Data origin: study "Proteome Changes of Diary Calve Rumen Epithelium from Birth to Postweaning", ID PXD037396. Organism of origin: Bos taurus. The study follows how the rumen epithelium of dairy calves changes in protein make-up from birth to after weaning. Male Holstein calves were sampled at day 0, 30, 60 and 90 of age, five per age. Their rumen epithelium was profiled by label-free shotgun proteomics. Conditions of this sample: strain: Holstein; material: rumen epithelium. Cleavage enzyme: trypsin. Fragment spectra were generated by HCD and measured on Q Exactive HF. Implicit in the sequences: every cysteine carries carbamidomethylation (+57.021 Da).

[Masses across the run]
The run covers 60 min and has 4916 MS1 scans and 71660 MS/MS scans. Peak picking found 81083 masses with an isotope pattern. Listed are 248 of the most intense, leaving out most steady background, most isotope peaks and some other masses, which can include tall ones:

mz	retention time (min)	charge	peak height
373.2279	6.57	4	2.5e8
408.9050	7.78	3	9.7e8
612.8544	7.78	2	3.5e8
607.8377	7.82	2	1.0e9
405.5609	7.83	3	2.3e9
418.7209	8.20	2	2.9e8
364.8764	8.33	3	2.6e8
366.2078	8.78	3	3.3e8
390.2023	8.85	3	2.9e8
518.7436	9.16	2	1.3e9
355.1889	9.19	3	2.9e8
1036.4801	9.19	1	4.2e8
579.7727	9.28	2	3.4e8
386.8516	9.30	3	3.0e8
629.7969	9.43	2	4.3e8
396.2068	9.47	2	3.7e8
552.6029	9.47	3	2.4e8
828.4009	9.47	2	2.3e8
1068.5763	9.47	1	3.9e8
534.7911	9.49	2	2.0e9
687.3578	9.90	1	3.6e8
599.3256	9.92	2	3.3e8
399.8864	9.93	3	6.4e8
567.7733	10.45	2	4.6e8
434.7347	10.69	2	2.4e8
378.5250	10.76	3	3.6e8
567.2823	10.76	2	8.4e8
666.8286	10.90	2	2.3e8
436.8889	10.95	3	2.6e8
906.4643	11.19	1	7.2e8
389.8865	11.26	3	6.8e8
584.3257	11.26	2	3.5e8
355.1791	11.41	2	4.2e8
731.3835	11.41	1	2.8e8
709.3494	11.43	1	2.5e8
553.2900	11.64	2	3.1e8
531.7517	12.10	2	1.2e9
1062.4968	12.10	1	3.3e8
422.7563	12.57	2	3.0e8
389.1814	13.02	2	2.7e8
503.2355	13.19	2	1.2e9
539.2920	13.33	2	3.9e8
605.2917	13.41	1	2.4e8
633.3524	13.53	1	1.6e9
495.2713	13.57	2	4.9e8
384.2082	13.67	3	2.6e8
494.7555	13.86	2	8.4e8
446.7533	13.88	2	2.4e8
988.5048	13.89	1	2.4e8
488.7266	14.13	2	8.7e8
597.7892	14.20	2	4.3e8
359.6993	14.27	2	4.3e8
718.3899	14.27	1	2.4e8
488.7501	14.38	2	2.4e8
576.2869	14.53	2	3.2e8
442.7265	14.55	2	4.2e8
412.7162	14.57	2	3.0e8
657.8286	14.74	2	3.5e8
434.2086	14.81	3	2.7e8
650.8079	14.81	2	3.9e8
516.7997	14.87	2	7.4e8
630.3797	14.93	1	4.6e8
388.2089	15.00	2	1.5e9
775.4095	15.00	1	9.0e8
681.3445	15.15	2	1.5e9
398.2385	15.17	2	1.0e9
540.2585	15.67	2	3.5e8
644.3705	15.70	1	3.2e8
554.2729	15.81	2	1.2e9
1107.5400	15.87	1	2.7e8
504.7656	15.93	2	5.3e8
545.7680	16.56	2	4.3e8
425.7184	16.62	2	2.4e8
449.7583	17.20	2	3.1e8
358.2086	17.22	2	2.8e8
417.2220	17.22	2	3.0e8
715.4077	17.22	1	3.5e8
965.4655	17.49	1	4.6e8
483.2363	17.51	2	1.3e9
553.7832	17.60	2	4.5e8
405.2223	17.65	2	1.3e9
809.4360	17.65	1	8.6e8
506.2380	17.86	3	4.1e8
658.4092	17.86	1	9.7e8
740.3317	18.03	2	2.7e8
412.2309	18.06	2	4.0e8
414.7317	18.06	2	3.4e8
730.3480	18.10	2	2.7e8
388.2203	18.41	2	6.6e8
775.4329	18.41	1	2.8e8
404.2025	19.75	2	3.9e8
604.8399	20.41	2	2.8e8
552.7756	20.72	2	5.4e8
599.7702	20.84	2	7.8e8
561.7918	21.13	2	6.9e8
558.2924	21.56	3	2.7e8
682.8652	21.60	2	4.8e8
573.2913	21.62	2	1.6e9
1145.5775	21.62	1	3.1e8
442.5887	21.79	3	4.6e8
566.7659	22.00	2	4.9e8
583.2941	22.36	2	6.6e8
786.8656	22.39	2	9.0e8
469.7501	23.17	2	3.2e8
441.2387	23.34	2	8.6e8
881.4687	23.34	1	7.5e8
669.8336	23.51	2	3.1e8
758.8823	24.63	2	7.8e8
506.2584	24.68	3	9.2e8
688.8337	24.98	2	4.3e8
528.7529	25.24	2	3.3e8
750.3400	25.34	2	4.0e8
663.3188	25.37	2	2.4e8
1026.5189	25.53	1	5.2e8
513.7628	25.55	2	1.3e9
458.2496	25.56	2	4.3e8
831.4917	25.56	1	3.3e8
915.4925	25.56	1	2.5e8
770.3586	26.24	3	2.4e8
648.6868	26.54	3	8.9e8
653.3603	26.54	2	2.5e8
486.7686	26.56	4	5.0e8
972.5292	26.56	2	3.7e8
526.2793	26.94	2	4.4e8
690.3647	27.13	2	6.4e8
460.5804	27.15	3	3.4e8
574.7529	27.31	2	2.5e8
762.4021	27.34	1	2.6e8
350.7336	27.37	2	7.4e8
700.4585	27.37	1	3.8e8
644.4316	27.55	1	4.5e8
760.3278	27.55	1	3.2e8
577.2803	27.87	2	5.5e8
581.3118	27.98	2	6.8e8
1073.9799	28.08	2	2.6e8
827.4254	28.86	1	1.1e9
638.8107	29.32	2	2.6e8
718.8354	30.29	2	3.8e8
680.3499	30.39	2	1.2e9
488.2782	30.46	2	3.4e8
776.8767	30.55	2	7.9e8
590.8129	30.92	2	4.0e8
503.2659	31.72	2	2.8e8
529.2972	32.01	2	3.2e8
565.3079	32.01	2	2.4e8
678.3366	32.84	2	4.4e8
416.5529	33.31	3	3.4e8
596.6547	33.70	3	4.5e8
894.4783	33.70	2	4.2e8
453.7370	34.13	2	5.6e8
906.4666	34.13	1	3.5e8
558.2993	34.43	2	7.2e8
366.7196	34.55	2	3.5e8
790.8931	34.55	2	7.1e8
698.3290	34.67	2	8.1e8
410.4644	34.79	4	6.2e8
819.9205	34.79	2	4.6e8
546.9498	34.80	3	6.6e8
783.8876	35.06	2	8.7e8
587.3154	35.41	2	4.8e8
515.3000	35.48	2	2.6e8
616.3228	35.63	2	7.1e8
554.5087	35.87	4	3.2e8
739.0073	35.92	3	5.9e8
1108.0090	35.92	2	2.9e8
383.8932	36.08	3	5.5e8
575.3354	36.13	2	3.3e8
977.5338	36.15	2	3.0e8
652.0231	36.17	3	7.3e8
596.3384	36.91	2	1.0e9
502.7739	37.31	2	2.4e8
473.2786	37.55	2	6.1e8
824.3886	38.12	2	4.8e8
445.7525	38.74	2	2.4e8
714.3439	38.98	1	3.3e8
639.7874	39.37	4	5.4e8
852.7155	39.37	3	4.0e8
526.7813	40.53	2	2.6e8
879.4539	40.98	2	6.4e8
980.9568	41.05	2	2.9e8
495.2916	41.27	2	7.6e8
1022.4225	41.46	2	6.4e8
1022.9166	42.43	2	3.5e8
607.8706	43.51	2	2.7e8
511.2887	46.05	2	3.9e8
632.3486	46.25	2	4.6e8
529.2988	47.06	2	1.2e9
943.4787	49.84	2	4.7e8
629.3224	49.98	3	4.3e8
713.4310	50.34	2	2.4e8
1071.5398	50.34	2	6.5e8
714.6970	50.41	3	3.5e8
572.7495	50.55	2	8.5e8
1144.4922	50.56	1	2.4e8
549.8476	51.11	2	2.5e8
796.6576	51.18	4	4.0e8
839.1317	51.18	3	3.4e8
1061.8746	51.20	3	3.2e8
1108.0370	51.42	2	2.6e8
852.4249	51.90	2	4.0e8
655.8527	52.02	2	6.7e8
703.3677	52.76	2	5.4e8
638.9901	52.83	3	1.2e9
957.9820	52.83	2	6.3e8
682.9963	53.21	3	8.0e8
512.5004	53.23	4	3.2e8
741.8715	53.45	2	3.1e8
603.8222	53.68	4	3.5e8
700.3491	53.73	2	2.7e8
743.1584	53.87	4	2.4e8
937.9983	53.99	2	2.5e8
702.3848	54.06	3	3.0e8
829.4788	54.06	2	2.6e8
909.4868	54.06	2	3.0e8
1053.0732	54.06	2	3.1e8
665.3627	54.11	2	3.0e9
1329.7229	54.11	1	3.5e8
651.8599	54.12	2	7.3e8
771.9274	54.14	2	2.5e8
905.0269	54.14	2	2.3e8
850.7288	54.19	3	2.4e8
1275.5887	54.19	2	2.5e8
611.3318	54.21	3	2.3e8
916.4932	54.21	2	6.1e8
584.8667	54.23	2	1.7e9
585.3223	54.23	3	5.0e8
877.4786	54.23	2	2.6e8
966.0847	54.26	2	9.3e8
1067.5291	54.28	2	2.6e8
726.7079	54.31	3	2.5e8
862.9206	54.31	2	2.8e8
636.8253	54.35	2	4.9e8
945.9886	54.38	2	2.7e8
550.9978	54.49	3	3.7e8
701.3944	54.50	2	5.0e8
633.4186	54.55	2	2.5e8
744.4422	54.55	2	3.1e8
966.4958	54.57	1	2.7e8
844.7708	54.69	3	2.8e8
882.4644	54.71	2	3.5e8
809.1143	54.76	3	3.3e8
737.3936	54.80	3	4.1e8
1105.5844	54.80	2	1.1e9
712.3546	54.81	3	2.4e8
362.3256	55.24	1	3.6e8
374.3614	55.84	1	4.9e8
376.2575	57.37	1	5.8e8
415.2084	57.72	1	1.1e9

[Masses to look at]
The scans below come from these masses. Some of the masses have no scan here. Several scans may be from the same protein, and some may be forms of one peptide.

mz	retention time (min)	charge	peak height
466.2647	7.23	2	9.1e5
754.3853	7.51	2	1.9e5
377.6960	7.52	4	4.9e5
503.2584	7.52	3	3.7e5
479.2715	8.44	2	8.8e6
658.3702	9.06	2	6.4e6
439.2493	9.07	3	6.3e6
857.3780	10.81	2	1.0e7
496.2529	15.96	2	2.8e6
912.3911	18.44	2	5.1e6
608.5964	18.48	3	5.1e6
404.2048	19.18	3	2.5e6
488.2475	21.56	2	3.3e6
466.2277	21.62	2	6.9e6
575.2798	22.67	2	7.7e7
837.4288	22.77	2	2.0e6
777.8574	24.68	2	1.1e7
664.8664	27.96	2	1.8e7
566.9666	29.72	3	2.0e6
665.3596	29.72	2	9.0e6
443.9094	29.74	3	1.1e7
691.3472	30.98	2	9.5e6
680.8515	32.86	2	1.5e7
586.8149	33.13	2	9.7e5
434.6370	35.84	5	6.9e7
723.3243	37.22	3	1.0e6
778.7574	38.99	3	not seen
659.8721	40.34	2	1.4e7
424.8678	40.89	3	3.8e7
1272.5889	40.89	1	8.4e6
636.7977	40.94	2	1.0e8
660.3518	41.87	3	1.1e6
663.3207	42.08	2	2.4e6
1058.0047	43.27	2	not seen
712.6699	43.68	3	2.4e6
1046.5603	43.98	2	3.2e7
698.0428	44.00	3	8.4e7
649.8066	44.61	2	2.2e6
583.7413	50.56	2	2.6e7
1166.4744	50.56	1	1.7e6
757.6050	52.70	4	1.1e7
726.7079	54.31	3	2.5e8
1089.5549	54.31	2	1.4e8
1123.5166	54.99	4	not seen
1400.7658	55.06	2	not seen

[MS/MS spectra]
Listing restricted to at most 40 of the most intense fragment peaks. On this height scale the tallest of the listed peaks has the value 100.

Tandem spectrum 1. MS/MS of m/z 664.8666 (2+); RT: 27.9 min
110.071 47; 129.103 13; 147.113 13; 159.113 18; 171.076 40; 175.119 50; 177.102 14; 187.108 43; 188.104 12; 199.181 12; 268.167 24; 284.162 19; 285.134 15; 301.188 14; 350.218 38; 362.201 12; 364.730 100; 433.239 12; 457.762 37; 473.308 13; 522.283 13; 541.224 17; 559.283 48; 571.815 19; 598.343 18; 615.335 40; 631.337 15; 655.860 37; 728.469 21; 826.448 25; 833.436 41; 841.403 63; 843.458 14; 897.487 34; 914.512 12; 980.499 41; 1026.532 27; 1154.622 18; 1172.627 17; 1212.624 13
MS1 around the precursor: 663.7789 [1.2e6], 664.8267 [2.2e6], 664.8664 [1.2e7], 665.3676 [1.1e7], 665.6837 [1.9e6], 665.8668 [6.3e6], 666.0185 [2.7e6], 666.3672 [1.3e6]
Labelled peaks:
175.119  y1
364.730  y6^2+
914.512  y8
457.762  y8^2+
522.283  y9^2+
571.815  y10^2+
615.335  y11^2+
187.108  b2
1154.622  b11
598.343  y5-NH3
826.448  y7-NH3
897.487  y8-NH3
1026.532  y9-NH3
1212.624  y11-NH3
268.167  b3-H2O
980.499  b10-H2O
159.113  a2
655.860  p-H2O^2+
What it could be:
- VSVEADINGLRR | confident, 99%

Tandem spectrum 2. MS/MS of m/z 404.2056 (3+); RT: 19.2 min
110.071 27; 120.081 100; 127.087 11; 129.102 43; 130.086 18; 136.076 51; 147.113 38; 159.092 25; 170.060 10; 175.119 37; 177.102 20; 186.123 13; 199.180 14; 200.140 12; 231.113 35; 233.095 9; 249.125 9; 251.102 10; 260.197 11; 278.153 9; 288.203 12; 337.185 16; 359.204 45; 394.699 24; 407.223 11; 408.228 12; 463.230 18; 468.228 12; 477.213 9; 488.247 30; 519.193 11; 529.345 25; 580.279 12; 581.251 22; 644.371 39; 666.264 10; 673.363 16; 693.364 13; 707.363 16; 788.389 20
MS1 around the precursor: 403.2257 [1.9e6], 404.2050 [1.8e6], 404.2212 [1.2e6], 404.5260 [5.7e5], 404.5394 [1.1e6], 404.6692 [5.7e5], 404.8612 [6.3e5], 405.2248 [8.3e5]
Labelled peaks:
147.113  y1
260.197  y2
673.363  y5
337.185  y5^2+
788.389  y6
394.699  y6^2+
463.230  y7^2+
129.102  y1-H2O
130.086  y1-NH3
519.193  HDEH internal
110.071  imm H
120.081  imm F
159.092  imm W
What it could be:
- VWHDEHFIK | confident, 99%

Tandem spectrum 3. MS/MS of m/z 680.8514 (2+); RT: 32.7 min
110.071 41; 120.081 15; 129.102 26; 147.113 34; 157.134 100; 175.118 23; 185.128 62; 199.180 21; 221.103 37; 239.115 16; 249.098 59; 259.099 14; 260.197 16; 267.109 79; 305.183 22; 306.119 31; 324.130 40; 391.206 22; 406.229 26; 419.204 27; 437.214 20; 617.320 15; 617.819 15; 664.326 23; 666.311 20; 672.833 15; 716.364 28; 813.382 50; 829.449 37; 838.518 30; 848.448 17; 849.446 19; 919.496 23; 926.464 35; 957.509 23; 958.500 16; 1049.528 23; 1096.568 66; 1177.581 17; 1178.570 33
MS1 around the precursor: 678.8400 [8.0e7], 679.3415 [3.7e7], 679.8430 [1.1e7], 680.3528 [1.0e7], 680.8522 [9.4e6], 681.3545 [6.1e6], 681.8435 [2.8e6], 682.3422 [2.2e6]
Labelled peaks: no ion series assigned
What it could be: unidentified

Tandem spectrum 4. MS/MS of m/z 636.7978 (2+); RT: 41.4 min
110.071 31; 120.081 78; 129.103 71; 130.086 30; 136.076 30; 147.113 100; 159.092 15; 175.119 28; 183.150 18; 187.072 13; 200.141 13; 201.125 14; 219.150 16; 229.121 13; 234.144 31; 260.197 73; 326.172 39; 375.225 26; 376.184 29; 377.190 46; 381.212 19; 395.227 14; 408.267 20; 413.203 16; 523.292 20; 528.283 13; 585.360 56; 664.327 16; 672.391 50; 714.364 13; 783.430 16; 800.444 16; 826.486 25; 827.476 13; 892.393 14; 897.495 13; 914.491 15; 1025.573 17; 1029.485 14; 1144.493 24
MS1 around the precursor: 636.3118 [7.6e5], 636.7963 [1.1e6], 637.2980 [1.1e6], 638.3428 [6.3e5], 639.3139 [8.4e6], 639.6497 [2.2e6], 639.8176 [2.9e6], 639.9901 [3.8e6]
Labelled peaks:
147.113  y1
234.144  y2
381.212  y3
528.283  y4
714.364  y5
1029.485  y8
1144.493  y9
892.393  b7
129.103  y1-H2O
130.086  y1-NH3
120.081  imm F
159.092  imm W
What it could be:
- KDAEDWFFSK | confident, 99%

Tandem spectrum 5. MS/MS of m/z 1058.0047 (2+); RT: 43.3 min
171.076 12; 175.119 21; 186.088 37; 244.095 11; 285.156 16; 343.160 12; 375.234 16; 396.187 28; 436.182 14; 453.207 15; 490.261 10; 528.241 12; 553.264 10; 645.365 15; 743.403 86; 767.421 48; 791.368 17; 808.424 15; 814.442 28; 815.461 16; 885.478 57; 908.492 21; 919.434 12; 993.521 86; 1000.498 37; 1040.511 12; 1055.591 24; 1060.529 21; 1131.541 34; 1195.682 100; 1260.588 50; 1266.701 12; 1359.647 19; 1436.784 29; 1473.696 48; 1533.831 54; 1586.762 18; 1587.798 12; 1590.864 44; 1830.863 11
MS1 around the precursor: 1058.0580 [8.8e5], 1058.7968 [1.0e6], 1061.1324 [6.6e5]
Labelled peaks:
175.119  y1
375.234  y3
490.261  y4
743.403  y7
814.442  y8
885.478  y9
1000.498  y10
1131.541  y11
1260.588  y12
1359.647  y13
1473.696  y14
1586.762  y15
186.088  b2
285.156  b3
528.241  b6
343.160  NVE internal
What it could be:
- GQVGGEINVEMDAAPGVDLSR with an M+1 precursor | likely, 75%

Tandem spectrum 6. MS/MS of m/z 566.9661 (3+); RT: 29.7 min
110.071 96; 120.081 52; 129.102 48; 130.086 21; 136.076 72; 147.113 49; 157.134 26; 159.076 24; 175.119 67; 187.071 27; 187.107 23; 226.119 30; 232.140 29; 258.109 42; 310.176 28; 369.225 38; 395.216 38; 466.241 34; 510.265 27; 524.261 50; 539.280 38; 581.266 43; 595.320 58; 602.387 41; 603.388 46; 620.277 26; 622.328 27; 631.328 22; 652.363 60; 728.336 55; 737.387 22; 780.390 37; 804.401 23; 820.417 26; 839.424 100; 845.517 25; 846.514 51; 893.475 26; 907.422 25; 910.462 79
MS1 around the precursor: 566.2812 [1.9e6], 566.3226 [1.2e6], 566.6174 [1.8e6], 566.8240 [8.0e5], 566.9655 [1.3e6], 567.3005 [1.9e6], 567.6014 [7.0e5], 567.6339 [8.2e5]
Labelled peaks:
147.113  y1
310.176  y2
539.280  y4
652.363  y5
395.216  y6^2+
839.424  b7
910.462  b8
524.261  b9^2+
631.328  b11^2+
129.102  y1-H2O
130.086  y1-NH3
622.328  b11-H2O^2+
159.076  EG-CO internal
187.071  EG internal
110.071  imm H
136.076  imm Y
What it could be:
- [Delta:H(2)C(2)]-RLLEGEDAHLTQYK | likely, 65%

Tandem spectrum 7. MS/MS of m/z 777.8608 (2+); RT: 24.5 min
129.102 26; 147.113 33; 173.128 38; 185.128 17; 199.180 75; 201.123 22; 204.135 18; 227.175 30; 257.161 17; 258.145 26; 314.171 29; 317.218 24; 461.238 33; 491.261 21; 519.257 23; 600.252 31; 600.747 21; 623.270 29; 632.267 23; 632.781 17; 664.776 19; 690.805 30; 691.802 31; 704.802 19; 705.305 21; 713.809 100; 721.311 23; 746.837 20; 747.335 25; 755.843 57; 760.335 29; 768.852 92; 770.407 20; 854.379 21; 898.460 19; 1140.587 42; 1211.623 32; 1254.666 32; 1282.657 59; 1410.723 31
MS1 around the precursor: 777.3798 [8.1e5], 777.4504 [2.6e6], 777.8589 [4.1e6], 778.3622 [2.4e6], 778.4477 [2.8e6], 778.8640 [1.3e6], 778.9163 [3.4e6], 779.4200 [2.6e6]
Labelled peaks:
147.113  y1
600.252  y10^2+
664.776  y11^2+
721.311  y12^2+
227.175  b2
623.270  b11^2+
704.802  b12^2+
129.102  y1-H2O
199.180  a2
768.852  p-H2O^2+
705.305  b12^2+ isotope
What it could be:
- LLEGEDAHLTQYK + a calcium ion in place of two protons (+37.947 Da) (site open) | possible, 40%

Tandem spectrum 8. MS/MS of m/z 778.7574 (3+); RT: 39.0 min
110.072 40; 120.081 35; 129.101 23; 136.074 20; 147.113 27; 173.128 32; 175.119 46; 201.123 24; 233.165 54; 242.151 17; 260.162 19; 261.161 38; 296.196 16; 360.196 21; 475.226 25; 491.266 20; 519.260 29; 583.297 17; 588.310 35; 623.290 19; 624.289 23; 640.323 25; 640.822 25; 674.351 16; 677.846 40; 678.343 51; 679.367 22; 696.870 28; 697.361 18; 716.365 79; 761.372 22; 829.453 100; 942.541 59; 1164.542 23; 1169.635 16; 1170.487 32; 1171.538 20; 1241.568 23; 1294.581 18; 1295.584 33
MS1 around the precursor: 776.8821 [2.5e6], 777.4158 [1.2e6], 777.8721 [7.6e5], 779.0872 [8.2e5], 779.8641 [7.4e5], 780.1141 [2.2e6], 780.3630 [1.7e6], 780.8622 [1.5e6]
Labelled peaks:
175.119  y1
360.196  y3
475.226  y4
588.310  y5
716.365  y6
829.453  y7
942.541  y8
583.297  b11^2+
640.323  b12^2+
696.870  b13^2+
110.072  imm H
640.822  b12^2+ isotope
What it could be:
- NKIHTATVDNANLLLQIDNAR | probable, 90%

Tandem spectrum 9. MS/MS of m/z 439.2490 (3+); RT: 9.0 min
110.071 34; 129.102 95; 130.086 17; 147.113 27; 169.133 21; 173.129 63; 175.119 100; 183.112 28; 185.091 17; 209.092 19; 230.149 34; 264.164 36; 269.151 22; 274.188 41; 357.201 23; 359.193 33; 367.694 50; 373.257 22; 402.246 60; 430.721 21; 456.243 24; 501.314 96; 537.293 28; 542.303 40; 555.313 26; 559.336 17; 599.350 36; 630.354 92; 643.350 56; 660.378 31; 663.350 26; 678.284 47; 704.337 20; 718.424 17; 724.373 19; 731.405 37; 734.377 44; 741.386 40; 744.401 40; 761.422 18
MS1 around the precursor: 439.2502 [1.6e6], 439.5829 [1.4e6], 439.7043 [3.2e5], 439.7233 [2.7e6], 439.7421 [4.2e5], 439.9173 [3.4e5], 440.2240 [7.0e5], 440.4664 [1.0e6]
Labelled peaks:
175.119  y1
274.188  y2
402.246  y3
559.336  y4
660.378  y5
761.422  y6
230.149  b2
359.193  b3
456.243  b4
555.313  b5
542.303  y4-NH3
643.350  y5-NH3
744.401  y6-NH3
269.151  b5-H2O^2+
What it could be:
- TKEPVTTR[Deamidated]QVR | probable, 90%

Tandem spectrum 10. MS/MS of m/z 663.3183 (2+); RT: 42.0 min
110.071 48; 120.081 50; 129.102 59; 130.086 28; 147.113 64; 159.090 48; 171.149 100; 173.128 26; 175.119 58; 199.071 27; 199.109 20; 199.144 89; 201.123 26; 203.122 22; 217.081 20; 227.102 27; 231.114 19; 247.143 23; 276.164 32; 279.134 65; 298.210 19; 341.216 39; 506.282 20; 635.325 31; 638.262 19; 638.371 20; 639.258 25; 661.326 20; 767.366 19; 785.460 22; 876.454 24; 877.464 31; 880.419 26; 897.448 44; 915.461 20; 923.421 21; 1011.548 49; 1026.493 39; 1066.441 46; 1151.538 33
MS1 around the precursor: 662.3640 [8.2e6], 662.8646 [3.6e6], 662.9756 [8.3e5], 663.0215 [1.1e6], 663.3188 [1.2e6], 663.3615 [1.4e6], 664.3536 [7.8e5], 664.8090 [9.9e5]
Labelled peaks:
147.113  y1
897.448  y7
1026.493  y8
1066.441  b9
129.102  y1-H2O
130.086  y1-NH3
880.419  y7-NH3
What it could be:
- ADLEMQIENLK with a sodium ion in place of a proton (+21.982 Da); the site is not settled | possible, 40%

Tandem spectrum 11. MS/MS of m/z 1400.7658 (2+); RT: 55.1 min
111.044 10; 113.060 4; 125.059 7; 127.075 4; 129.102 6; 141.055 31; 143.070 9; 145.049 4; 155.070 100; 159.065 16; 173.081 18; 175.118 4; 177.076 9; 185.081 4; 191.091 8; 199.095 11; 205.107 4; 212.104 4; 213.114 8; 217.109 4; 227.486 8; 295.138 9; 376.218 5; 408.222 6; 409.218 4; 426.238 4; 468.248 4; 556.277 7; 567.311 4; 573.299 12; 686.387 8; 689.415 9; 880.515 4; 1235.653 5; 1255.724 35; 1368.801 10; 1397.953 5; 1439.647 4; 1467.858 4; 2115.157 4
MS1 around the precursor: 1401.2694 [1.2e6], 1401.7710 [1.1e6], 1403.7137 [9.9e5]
Labelled peaks:
376.218  y3
689.415  y6
1255.724  y11
1368.801  y12
1467.858  y13
2115.157  y19
212.104  b2
426.238  b4
573.299  b5
686.387  b6
129.102  y1-H2O
295.138  b3-H2O
408.222  b4-H2O
556.277  b5-NH3
567.311  PLEQV internal
What it could be:
- NPTLFIFAENDAVIPLEQVSLLTQK | probable, 90%

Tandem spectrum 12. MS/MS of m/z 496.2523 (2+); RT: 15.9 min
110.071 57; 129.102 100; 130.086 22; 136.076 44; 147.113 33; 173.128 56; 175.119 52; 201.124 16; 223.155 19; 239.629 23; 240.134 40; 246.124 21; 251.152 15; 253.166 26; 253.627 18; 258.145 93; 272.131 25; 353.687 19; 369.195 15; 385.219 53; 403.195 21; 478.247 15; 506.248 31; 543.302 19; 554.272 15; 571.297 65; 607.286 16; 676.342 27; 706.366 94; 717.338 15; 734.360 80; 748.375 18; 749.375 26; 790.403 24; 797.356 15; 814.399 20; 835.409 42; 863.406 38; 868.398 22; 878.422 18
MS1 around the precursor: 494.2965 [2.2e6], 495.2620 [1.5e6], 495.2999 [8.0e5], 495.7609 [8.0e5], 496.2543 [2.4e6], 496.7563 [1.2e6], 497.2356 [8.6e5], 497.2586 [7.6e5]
Labelled peaks:
147.113  y1
258.145  y2
607.286  y4
878.422  y6
385.219  b3
571.297  b4
734.360  b5
129.102  y1-H2O
130.086  y1-NH3
240.134  y2-H2O
403.195  y3-H2O
253.166  b2-NH3
554.272  b4-NH3
717.338  b5-NH3
543.302  a4
706.366  a5
136.076  imm Y
What it could be:
- IRDWYQ[Ammonia-loss]K | probable, 90%

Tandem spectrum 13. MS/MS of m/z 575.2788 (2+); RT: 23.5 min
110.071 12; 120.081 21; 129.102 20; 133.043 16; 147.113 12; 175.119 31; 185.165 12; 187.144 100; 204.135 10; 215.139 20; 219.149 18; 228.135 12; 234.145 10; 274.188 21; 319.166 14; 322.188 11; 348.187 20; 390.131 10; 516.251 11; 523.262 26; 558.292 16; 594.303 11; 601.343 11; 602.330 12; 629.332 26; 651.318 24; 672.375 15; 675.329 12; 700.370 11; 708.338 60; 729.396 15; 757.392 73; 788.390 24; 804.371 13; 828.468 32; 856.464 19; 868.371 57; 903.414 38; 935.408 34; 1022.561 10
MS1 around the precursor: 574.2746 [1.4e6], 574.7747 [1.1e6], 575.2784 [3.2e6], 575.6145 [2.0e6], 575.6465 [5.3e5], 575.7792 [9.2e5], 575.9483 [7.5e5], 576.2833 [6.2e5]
Labelled peaks:
147.113  y1
204.135  y2
319.166  y3
675.329  y6
804.371  y7
935.408  y8
215.139  b2
129.102  y1-H2O
187.144  a2
390.131  MEE internal
What it could be:
- TIMEEVQDGK | confident, 99%

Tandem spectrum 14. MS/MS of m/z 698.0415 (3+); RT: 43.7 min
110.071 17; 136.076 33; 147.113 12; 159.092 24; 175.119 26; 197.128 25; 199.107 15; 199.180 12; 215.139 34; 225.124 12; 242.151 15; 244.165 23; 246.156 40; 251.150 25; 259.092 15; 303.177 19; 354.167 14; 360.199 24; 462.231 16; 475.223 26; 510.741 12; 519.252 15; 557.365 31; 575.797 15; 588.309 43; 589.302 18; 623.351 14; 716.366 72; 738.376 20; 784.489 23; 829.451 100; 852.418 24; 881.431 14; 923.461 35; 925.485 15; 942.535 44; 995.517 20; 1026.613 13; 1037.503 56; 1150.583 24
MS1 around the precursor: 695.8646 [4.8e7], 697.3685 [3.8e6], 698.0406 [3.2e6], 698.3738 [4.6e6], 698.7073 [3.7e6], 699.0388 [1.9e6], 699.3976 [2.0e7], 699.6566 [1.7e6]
Compared with scan 8, this peptide measures about 242.15 Da lighter. Recurring here: scan 8's y1, y3, y4, y5, y6, y7 and y8. Shifted by that mass, divided by the ion's charge: that scan's b11^2+ to 462.231 (b9^2+ here), b12^2+ to 519.252 (b10^2+ here), b13^2+ to 575.797 (b11^2+ here).
Labelled peaks:
175.119  y1
246.156  y2
360.199  y3
475.223  y4
588.309  y5
716.366  y6
829.451  y7
942.535  y8
251.150  b2
623.351  b6
738.376  b7
852.418  b8
923.461  b9
462.231  b9^2+
1037.503  b10
519.252  b10^2+
1150.583  b11
575.797  b11^2+
303.177  b6-H2O^2+
510.741  b10-NH3^2+
242.151  LQ internal
110.071  imm H
What it could be:
- IHTATVDNANLLLQIDNAR | confident, 99%

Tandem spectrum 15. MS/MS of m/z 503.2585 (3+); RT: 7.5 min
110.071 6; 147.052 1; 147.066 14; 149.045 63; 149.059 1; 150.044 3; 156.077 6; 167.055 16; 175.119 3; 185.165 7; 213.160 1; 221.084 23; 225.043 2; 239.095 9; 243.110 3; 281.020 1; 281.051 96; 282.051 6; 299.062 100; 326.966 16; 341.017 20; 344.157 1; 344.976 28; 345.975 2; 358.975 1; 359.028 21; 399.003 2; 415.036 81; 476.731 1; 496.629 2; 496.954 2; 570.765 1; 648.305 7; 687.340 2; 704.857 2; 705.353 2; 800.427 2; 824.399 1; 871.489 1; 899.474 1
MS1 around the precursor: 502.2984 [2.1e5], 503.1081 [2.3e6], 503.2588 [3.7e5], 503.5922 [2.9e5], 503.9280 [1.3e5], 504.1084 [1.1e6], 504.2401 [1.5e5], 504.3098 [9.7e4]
Labelled peaks:
156.077  y1
243.110  y2
344.157  y3
648.305  y11^2+
704.857  y12^2+
213.160  b2
800.427  b7
185.165  a2
110.071  imm H
705.353  y12^2+ isotope
What it could be:
- VISSREQVHQTSH | probable, 90%

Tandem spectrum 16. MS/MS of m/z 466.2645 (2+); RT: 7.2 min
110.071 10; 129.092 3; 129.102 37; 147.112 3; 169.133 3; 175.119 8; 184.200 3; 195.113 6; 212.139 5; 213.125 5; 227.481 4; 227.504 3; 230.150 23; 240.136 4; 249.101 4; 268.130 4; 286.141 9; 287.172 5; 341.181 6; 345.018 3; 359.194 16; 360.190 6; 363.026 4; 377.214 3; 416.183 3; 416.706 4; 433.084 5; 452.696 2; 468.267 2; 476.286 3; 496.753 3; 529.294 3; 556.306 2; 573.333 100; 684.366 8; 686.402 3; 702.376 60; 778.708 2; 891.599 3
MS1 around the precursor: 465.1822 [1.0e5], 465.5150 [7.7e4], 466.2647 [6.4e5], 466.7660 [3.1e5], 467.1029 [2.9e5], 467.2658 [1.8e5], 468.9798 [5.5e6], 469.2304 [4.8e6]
Against scan 9, the neutral mass is about 384.21 Da lighter. The peaks in common include scan 9's b2, b3 and y1. Moved by the same mass: that scan's y6 to 377.214 (y3 here).
Labelled peaks:
175.119  y1
377.214  y3
476.286  y4
573.333  y5
287.172  y5^2+
702.376  y6
230.150  b2
359.194  b3
360.190  y3-NH3
556.306  y5-NH3
684.366  y6-H2O
212.139  b2-H2O
213.125  b2-NH3
341.181  b3-H2O
What it could be:
- TKEPVTTR | probable, 95%

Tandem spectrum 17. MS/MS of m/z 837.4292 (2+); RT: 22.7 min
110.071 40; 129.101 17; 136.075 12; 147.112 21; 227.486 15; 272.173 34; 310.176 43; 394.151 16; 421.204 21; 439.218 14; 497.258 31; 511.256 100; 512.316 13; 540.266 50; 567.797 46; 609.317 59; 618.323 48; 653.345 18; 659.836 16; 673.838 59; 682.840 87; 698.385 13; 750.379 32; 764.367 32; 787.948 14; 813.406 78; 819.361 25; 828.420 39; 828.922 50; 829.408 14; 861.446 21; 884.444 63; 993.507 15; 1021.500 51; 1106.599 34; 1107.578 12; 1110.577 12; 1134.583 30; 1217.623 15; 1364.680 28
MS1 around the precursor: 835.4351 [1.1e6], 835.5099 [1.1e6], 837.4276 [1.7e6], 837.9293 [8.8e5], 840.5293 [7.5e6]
Labelled peaks:
147.112  y1
310.176  y2
439.218  y3
540.266  y4
653.345  y5
861.446  y7
512.316  b4
698.385  b6
813.406  b7
884.444  b8
1021.500  b9
511.256  b9^2+
1134.583  b10
567.797  b10^2+
618.323  b11^2+
1364.680  b12
682.840  b12^2+
764.367  b13^2+
129.101  y1-H2O
421.204  y3-H2O
750.379  y13-H2O^2+
1217.623  b11-H2O
609.317  b11-H2O^2+
673.838  b12-H2O^2+
993.507  a9
1106.599  a10
828.420  p-H2O^2+
828.922  p-NH3^2+
110.071  imm H
136.075  imm Y
What it could be:
- RLLEGEDAHLTQ[Deamidated]YK | confident, 99%

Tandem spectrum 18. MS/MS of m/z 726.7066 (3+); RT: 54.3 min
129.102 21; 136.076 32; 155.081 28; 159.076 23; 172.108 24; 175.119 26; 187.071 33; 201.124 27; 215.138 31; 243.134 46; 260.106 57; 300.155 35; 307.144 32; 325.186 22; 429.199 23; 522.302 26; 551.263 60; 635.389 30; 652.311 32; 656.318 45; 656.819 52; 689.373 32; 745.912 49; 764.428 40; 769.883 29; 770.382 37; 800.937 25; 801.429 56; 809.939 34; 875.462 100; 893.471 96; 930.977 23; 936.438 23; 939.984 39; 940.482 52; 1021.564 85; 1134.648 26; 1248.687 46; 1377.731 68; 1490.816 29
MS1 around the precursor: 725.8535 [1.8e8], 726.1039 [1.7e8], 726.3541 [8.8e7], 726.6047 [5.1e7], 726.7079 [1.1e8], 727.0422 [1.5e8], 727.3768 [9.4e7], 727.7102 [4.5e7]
Labelled peaks:
175.119  y1
522.302  y4
635.389  y5
764.428  y6
893.471  y7
1021.564  y8
1134.648  y9
1248.687  y10
1377.731  y11
689.373  y11^2+
1490.816  y12
745.912  y12^2+
809.939  y13^2+
875.462  y14^2+
939.984  y15^2+
187.071  b2
300.155  b3
429.199  b4
800.937  y13-H2O^2+
801.429  y13-NH3^2+
930.977  y15-H2O^2+
159.076  a2
215.138  LE-CO internal
243.134  LE internal
260.106  MQ internal
136.076  imm Y
940.482  y15^2+ isotope
What it could be:
- ADLEMQIENLKEELAYLR | confident, 99%

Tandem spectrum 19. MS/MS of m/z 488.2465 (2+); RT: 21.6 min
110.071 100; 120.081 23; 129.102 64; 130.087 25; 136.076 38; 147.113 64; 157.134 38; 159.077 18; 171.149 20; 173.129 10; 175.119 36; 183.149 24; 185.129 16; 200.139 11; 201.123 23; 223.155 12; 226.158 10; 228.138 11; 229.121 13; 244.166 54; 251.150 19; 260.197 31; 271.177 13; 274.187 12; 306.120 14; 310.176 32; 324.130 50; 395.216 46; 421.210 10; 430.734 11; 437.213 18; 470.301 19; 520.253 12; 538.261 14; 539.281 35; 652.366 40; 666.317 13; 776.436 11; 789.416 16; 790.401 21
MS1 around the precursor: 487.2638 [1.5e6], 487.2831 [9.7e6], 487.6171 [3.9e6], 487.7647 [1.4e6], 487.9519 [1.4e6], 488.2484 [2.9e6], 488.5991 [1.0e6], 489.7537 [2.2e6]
Relative to scan 17, this peptide measures about 698.37 Da lighter. Shared peaks include scan 17's y1 and y2. Shifted by that mass: scan 17's b12 to 666.317 (b6 here).
Labelled peaks:
147.113  y1
310.176  y2
539.281  y4
652.366  y5
395.216  y6^2+
430.734  y7^2+
324.130  b3
437.213  b4
538.261  b5
666.317  b6
129.102  y1-H2O
130.087  y1-NH3
421.210  y3-NH3
306.120  b3-H2O
520.253  b5-H2O
159.077  a2
223.155  HL-CO internal
251.150  HL internal
110.071  imm H
136.076  imm Y
What it could be:
- DAHLTQYK | confident, 99%

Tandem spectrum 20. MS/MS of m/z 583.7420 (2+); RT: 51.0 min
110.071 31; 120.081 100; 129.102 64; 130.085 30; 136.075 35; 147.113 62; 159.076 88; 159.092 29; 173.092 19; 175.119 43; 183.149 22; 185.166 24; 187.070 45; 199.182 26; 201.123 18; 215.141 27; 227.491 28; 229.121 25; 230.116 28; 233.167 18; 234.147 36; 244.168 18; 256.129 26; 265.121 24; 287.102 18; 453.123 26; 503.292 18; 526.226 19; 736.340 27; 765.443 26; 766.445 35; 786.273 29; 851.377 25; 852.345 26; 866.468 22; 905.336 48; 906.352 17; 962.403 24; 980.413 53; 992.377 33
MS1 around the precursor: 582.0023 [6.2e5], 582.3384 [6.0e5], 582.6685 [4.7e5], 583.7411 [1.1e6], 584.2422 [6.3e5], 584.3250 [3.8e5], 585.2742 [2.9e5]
Compared with scan 4, the neutral mass is about 106.11 Da lighter. The peaks in common include scan 4's y1 and y2. Shifted by that mass: scan 4's b7 to 786.273 (b6 here).
Labelled peaks:
147.113  y1
234.147  y2
851.377  y6
980.413  y7
526.226  y8^2+
187.070  b2
453.123  b4
786.273  b6
129.102  y1-H2O
130.085  y1-NH3
256.129  y4-NH3^2+
962.403  y7-H2O
159.076  a2
120.081  imm F
159.092  imm W
What it could be:
- DAEDWFFSK and a sodium ion in place of a proton (+21.982 Da), position not fixed by the fragments | probable, 90%

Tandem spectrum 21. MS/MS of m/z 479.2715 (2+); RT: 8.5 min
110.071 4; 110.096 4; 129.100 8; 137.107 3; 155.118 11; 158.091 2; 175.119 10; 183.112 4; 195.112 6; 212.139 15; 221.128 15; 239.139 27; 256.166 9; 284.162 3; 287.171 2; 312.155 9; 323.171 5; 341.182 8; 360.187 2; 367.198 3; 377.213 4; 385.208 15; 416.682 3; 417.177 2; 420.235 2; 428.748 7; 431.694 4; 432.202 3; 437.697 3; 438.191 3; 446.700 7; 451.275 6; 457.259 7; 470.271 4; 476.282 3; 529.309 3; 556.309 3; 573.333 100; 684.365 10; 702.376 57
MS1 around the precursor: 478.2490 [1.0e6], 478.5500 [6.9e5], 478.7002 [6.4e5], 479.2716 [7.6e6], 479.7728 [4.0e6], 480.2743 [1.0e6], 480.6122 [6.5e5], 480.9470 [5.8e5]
Compared with scan 16, this peptide measures about 26.01 Da heavier. Recurring here: scan 16's y1, y3, y4, y5, y5^2+ and y6. Moved by the same mass: scan 16's b2 to 256.166, b3 to 385.208.
Labelled peaks:
175.119  y1
377.213  y3
476.282  y4
573.333  y5
287.171  y5^2+
702.376  y6
256.166  b2
385.208  b3
158.091  y1-NH3
360.187  y3-NH3
556.309  y5-NH3
684.365  y6-H2O
239.139  b2-NH3
367.198  b3-H2O
470.271  p-H2O^2+
What it could be:
- [Delta:H(2)C(2)]-TKEPVTTR | likely, 65%

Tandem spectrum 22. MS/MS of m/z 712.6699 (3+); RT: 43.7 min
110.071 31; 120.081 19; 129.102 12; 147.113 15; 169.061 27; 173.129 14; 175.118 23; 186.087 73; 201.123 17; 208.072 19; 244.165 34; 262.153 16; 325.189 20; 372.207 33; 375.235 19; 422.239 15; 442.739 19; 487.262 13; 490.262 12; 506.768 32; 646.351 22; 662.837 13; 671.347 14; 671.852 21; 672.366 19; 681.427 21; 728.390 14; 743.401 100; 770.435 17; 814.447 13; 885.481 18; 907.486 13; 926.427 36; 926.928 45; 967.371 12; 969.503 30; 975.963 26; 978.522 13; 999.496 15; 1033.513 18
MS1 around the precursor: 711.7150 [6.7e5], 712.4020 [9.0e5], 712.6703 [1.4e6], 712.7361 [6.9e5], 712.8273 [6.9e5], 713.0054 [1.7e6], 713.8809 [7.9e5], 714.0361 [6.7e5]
Labelled peaks:
175.118  y1
262.153  y2
375.235  y3
490.262  y4
646.351  y6
743.401  y7
372.207  y7^2+
814.447  y8
885.481  y9
926.427  y18^2+
975.963  y19^2+
186.087  b2
169.061  b2-NH3
173.129  LS-CO internal
201.123  LS internal
325.189  APGV internal
926.928  y18^2+ isotope
What it could be:
- GQVGGEINVEMDAAPGVDLSR with a sodium ion in place of a proton (+21.982 Da); the site is not settled | probable, 90%

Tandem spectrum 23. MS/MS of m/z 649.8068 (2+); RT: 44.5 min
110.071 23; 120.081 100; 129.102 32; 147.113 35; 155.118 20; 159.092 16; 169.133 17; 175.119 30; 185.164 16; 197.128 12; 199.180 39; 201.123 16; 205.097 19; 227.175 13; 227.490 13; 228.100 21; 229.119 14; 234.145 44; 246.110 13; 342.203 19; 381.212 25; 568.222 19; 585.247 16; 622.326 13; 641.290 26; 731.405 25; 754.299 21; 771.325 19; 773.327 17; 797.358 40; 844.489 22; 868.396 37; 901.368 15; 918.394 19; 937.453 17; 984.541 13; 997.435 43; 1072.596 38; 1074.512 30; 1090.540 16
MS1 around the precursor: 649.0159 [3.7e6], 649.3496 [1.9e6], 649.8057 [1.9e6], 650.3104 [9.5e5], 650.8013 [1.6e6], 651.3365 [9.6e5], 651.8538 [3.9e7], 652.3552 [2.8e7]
Labelled peaks:
147.113  y1
234.145  y2
381.212  y3
155.118  b1
585.247  b5
771.325  b6
918.394  b7
129.102  y1-H2O
568.222  b5-NH3
754.299  b6-NH3
901.368  b7-NH3
641.290  p-NH3^2+
120.081  imm F
159.092  imm W
What it could be:
- [Delta:H(2)C(2)]-KDAEDWFFSK | possible, 45%

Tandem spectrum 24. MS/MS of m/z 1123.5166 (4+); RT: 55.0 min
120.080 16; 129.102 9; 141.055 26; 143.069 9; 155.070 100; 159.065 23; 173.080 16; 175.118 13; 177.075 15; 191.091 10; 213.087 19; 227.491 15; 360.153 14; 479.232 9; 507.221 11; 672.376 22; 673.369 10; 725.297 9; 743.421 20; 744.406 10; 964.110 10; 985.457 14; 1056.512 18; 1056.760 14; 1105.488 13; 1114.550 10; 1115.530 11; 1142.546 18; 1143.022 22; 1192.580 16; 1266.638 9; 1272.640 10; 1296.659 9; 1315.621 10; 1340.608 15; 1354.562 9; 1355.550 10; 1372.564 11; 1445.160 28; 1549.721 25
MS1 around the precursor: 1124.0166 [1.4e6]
Labelled peaks:
672.376  y5
1549.721  y13
985.457  y16^2+
1445.160  y24^2+
725.297  b6
129.102  y1-H2O
1105.488  y18-NH3^2+
1372.564  b13-H2O
360.153  PDF internal
507.221  PDFF internal
120.080  imm F
What it could be:
- YMADMIAGN[Deamidated]GYTTIVPDFFVGQEPWHPSGDWSTFPEWLK | possible, 50%
- YMADMIAGNGYTTIVPDFFVGQEPWHPSGDWSTFPEWLK with an M+1 precursor | unlikely, 10%
Either deamidation, or the instrument picked a heavier isotope.

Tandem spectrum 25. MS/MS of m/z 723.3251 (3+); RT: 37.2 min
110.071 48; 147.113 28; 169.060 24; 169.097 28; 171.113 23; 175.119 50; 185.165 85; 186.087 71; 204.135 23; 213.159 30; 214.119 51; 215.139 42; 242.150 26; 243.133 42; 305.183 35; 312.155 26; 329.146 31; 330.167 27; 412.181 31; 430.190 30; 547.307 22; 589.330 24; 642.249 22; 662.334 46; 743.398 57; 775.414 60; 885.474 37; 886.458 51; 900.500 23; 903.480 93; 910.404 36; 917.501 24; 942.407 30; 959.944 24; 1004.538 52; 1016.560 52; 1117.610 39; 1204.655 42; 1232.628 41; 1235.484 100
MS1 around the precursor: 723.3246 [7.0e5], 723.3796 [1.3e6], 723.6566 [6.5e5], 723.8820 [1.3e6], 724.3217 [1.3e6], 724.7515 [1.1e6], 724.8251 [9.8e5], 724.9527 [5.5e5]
Labelled peaks:
175.119  y1
589.330  y5
743.398  y7
885.474  y9
942.407  y18^2+
186.087  b2
910.404  y18-CH4SO^2+
169.060  b2-NH3
What it could be:
- GQVGGEINVEM[Oxidation]DAAPGVDLSR + a calcium ion in place of two protons (+37.947 Da) (site open) | possible, 40%

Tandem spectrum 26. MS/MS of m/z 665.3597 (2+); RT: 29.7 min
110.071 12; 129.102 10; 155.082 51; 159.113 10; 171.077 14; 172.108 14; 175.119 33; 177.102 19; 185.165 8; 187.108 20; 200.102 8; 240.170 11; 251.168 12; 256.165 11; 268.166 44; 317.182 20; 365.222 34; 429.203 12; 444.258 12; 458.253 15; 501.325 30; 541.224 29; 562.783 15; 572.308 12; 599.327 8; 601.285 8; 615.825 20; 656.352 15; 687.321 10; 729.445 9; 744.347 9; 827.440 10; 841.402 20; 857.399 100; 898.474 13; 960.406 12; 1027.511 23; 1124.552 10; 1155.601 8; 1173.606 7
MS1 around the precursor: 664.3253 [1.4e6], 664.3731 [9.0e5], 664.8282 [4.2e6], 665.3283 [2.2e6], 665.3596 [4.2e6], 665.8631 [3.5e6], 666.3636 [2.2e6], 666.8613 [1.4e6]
Relative to scan 1, this peptide measures about 0.99 Da heavier. Shared peaks include scan 1's b2 and y1. Moved by the same mass, divided by the ion's charge: that scan's b11 to 1155.601, y6^2+ to 365.222, y8^2+ to 458.253, y10^2+ to 572.308, y11^2+ to 615.825.
Labelled peaks:
175.119  y1
501.325  y4
365.222  y6^2+
458.253  y8^2+
572.308  y10^2+
615.825  y11^2+
187.108  b2
601.285  b6
1155.601  b11
599.327  y5-NH3
827.440  y7-NH3
898.474  y8-NH3
1027.511  y9-NH3
268.166  b3-H2O
159.113  a2
656.352  p-H2O^2+
What it could be:
- VSVEADIN[Deamidated]GLRR | confident, 99%

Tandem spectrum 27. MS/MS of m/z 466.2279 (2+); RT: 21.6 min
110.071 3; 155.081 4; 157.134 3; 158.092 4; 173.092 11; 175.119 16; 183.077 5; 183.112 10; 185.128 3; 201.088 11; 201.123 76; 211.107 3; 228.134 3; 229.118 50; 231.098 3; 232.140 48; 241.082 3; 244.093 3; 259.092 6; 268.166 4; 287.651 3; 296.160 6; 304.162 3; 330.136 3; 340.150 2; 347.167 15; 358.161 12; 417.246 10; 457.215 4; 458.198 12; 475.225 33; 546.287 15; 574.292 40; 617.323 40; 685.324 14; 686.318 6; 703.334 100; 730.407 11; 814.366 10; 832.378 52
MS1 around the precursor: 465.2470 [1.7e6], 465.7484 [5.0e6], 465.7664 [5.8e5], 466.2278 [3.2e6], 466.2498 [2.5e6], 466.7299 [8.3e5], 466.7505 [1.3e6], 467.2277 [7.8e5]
Labelled peaks:
175.119  y1
232.140  y2
347.167  y3
475.225  y4
574.292  y5
287.651  y5^2+
703.334  y6
832.378  y7
229.118  b2
358.161  b3
158.092  y1-NH3
457.215  y4-H2O
458.198  y4-NH3
685.324  y6-H2O
814.366  y7-H2O
211.107  b2-H2O
340.150  b3-H2O
201.123  a2
228.134  VQ internal
231.098  EE-CO internal
241.082  EE-H2O internal
244.093  QD internal
259.092  EE internal
What it could be:
- VEEVQDGR | confident, 99%

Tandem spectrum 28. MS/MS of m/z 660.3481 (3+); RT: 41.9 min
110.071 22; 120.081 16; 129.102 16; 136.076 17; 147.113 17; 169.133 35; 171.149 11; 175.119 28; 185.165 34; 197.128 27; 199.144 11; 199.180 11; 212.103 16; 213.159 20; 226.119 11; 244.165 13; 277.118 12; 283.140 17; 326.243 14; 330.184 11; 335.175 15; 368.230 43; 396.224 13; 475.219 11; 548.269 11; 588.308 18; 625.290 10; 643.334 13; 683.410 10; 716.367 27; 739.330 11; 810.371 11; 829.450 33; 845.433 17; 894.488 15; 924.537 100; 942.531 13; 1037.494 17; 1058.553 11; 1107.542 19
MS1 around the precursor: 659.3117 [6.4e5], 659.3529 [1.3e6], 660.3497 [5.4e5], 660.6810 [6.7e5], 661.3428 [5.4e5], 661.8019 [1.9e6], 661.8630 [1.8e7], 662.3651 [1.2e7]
Against scan 14, this peptide measures about 113.08 Da lighter. Shared peaks include scan 14's y1, y4, y5, y6, y7 and y8. Moved by the same mass: scan 14's b7 to 625.290 (b6 here), b8 to 739.330 (b7 here), b9 to 810.371 (b8 here), b11 to 1037.494 (b10 here).
Labelled peaks:
175.119  y1
475.219  y4
588.308  y5
716.367  y6
829.450  y7
942.531  y8
625.290  b6
739.330  b7
810.371  b8
1037.494  b10
110.071  imm H
What it could be:
- HTATVDNANLLLQIDNAR | confident, 99%

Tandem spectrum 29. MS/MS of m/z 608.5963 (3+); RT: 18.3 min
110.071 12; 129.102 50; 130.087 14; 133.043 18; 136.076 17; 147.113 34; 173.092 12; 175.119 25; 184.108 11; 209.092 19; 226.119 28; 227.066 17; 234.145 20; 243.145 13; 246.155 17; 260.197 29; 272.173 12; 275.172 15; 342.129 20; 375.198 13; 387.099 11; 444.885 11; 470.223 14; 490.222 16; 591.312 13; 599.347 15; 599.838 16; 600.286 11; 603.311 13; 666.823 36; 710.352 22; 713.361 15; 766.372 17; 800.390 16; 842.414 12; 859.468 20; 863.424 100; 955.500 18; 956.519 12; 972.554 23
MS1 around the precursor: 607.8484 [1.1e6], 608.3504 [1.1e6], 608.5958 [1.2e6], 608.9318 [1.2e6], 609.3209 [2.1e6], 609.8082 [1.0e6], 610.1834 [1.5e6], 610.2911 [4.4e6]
Labelled peaks:
175.119  y1
246.155  y2
375.198  y3
490.222  y4
603.311  y5
766.372  y6
863.424  y7
666.823  y11^2+
710.352  y12^2+
227.066  b2-H2O
387.099  b3-H2O
342.129  PED internal
470.223  PEDK internal
133.043  imm C(cam)
136.076  imm Y
What it could be:
- EDCSPEDKPYIDEAR | confident, 99%

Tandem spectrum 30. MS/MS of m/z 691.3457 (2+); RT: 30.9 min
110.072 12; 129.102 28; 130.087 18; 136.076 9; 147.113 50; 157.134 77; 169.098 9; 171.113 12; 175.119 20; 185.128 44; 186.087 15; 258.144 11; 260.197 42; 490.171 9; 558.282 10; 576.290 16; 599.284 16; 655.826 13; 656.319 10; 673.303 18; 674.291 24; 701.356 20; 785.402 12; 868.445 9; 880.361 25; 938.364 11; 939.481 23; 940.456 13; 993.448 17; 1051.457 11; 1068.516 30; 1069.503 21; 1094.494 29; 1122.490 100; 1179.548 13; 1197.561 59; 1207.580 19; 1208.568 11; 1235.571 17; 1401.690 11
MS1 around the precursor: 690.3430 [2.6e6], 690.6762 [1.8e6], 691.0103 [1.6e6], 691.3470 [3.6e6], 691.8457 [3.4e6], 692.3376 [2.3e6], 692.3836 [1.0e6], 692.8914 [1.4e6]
Labelled peaks:
147.113  y1
260.197  y2
868.445  y7
939.481  y8
1068.516  y9
1197.561  y10
599.284  y10^2+
655.826  y11^2+
185.128  b2
880.361  b8
993.448  b9
1122.490  b10
1235.571  b11
129.102  y1-H2O
130.087  y1-NH3
1179.548  y10-H2O
157.134  a2
1094.494  a10
1207.580  a11
186.087  AN internal
What it could be:
- ALEEANTELELK with a sodium ion in place of a proton (+21.982 Da) (unlocalised) | probable, 90%

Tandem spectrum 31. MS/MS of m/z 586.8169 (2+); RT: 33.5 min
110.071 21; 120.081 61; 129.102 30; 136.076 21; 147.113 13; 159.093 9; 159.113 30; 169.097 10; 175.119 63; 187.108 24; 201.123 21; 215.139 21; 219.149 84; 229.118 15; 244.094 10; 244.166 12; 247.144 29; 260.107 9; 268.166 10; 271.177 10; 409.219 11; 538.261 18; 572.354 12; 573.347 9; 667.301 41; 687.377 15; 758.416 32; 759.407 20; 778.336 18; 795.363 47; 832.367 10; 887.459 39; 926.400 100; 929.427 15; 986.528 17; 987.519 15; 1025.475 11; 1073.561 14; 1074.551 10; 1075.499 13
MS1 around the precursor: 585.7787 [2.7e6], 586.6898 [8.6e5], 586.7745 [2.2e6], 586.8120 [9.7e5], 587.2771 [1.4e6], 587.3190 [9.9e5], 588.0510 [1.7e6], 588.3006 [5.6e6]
Compared with scan 1, this peptide measures about 156.10 Da lighter. Shared peaks include scan 1's b2 and y1. Moved by the same mass: scan 1's y8 to 758.416 (y7 here).
Labelled peaks:
175.119  y1
572.354  y5
687.377  y6
758.416  y7
887.459  y8
986.528  y9
1073.561  y10
187.108  b2
271.177  y2-NH3
169.097  b2-H2O
268.166  b3-H2O
159.113  a2
What it could be:
- VSVEADINGLR | confident, 99%

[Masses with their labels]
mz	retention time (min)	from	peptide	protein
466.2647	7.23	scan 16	TKEPVTTR	KRT17 (or a close relative)
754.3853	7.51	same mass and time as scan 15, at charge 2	VISSREQVHQTSH	KRT17 (or a close relative)
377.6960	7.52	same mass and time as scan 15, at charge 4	VISSREQVHQTSH	KRT17 (or a close relative)
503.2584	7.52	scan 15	VISSREQVHQTSH	KRT17 (or a close relative)
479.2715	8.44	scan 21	[Delta:H(2)C(2)]-TKEPVTTR (uncertain)	KRT17 (or a close relative), if the peptide is right
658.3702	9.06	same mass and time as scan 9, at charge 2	TKEPVTTR[Deamidated]QVR	KRT17 (or a close relative)
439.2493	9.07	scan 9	TKEPVTTR[Deamidated]QVR	KRT17 (or a close relative)
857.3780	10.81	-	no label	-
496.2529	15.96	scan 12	IRDWYQ[Ammonia-loss]K	KRT17 (or a close relative)
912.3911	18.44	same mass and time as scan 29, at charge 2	EDCSPEDKPYIDEAR	CMBL
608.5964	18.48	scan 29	EDCSPEDKPYIDEAR	CMBL
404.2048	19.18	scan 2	VWHDEHFIK	TFRC
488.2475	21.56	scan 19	DAHLTQYK	KRT17 (or a close relative)
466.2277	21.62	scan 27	VEEVQDGR	KRT17 (or a close relative)
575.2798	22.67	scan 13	TIMEEVQDGK	a variant or close relative of KRT17
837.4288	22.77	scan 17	RLLEGEDAHLTQ[Deamidated]YK	KRT17 (or a close relative)
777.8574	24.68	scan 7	LLEGEDAHLTQYK, carrying a calcium ion in place of two protons (+37.947 Da) at an undetermined site (only a guess)	KRT17 (or a close relative), if the peptide is right
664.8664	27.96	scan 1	VSVEADINGLRR	KRT17 (or a close relative)
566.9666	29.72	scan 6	[Delta:H(2)C(2)]-RLLEGEDAHLTQYK (uncertain)	KRT17 (or a close relative), if the peptide is right
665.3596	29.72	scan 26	VSVEADIN[Deamidated]GLRR	KRT17 (or a close relative)
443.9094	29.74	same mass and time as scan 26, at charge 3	VSVEADIN[Deamidated]GLRR	KRT17 (or a close relative)
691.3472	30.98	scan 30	ALEEANTELELK plus a sodium ion in place of a proton (+21.982 Da), site not determined	KRT17 (or a close relative)
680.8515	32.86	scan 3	no label	-
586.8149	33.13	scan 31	VSVEADINGLR	KRT17 (or a close relative)
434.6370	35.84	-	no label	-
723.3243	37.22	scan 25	GQVGGEINVEM[Oxidation]DAAPGVDLSR with a calcium ion in place of two protons (+37.947 Da); the site is not settled (only a guess)	KRT17 (or a close relative), if the peptide is right
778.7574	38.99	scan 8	NKIHTATVDNANLLLQIDNAR	KRT17 (or a close relative)
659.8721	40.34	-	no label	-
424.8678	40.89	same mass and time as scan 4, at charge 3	KDAEDWFFSK	KRT17 (or a close relative)
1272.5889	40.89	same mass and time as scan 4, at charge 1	KDAEDWFFSK	KRT17 (or a close relative)
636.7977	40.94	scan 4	KDAEDWFFSK	KRT17 (or a close relative)
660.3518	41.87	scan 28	HTATVDNANLLLQIDNAR	KRT17 (or a close relative)
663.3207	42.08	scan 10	ADLEMQIENLK, carrying a sodium ion in place of a proton (+21.982 Da) at an undetermined site (only a guess)	KRT17 (or a close relative), if the peptide is right
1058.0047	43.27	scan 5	GQVGGEINVEMDAAPGVDLSR with an M+1 precursor (uncertain)	KRT17 (or a close relative), if the peptide is right
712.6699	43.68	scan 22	GQVGGEINVEMDAAPGVDLSR plus a sodium ion in place of a proton (+21.982 Da), site not determined	KRT17 (or a close relative)
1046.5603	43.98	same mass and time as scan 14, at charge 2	IHTATVDNANLLLQIDNAR	KRT17 (or a close relative)
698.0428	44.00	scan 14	IHTATVDNANLLLQIDNAR	KRT17 (or a close relative)
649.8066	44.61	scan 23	[Delta:H(2)C(2)]-KDAEDWFFSK (only a guess)	KRT17 (or a close relative), if the peptide is right
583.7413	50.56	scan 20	DAEDWFFSK + a sodium ion in place of a proton (+21.982 Da) (site open)	KRT17 (or a close relative)
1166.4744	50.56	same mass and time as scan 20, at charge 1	DAEDWFFSK + a sodium ion in place of a proton (+21.982 Da) (site open)	KRT17 (or a close relative)
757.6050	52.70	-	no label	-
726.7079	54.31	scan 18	ADLEMQIENLKEELAYLR	KRT17 (or a close relative)
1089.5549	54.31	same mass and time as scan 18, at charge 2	ADLEMQIENLKEELAYLR	KRT17 (or a close relative)
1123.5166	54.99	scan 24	YMADMIAGN[Deamidated]GYTTIVPDFFVGQEPWHPSGDWSTFPEWLK (only a guess)	CMBL, if the peptide is right
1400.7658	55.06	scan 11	NPTLFIFAENDAVIPLEQVSLLTQK	CMBL

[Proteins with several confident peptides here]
- Scans 1, 4, 8, 9, 12, 13, 14, 15, 16, 17, 18, 19, 20, 22, 26, 27, 28, 30 and 31: 18 peptides of Keratin, type I cytoskeletal 17 (KRT17, A1L595) or of its close relatives. Scans 5, 6, 7, 10, 21, 23 and 25 may belong here too.
- Scans 11 and 29: 2 peptides of Carboxymethylenebutenolidase homolog (CMBL, F1N2I5). These scans cover residues 169-193 and 220-234 of its 245 residues. Scan 24 may belong here too.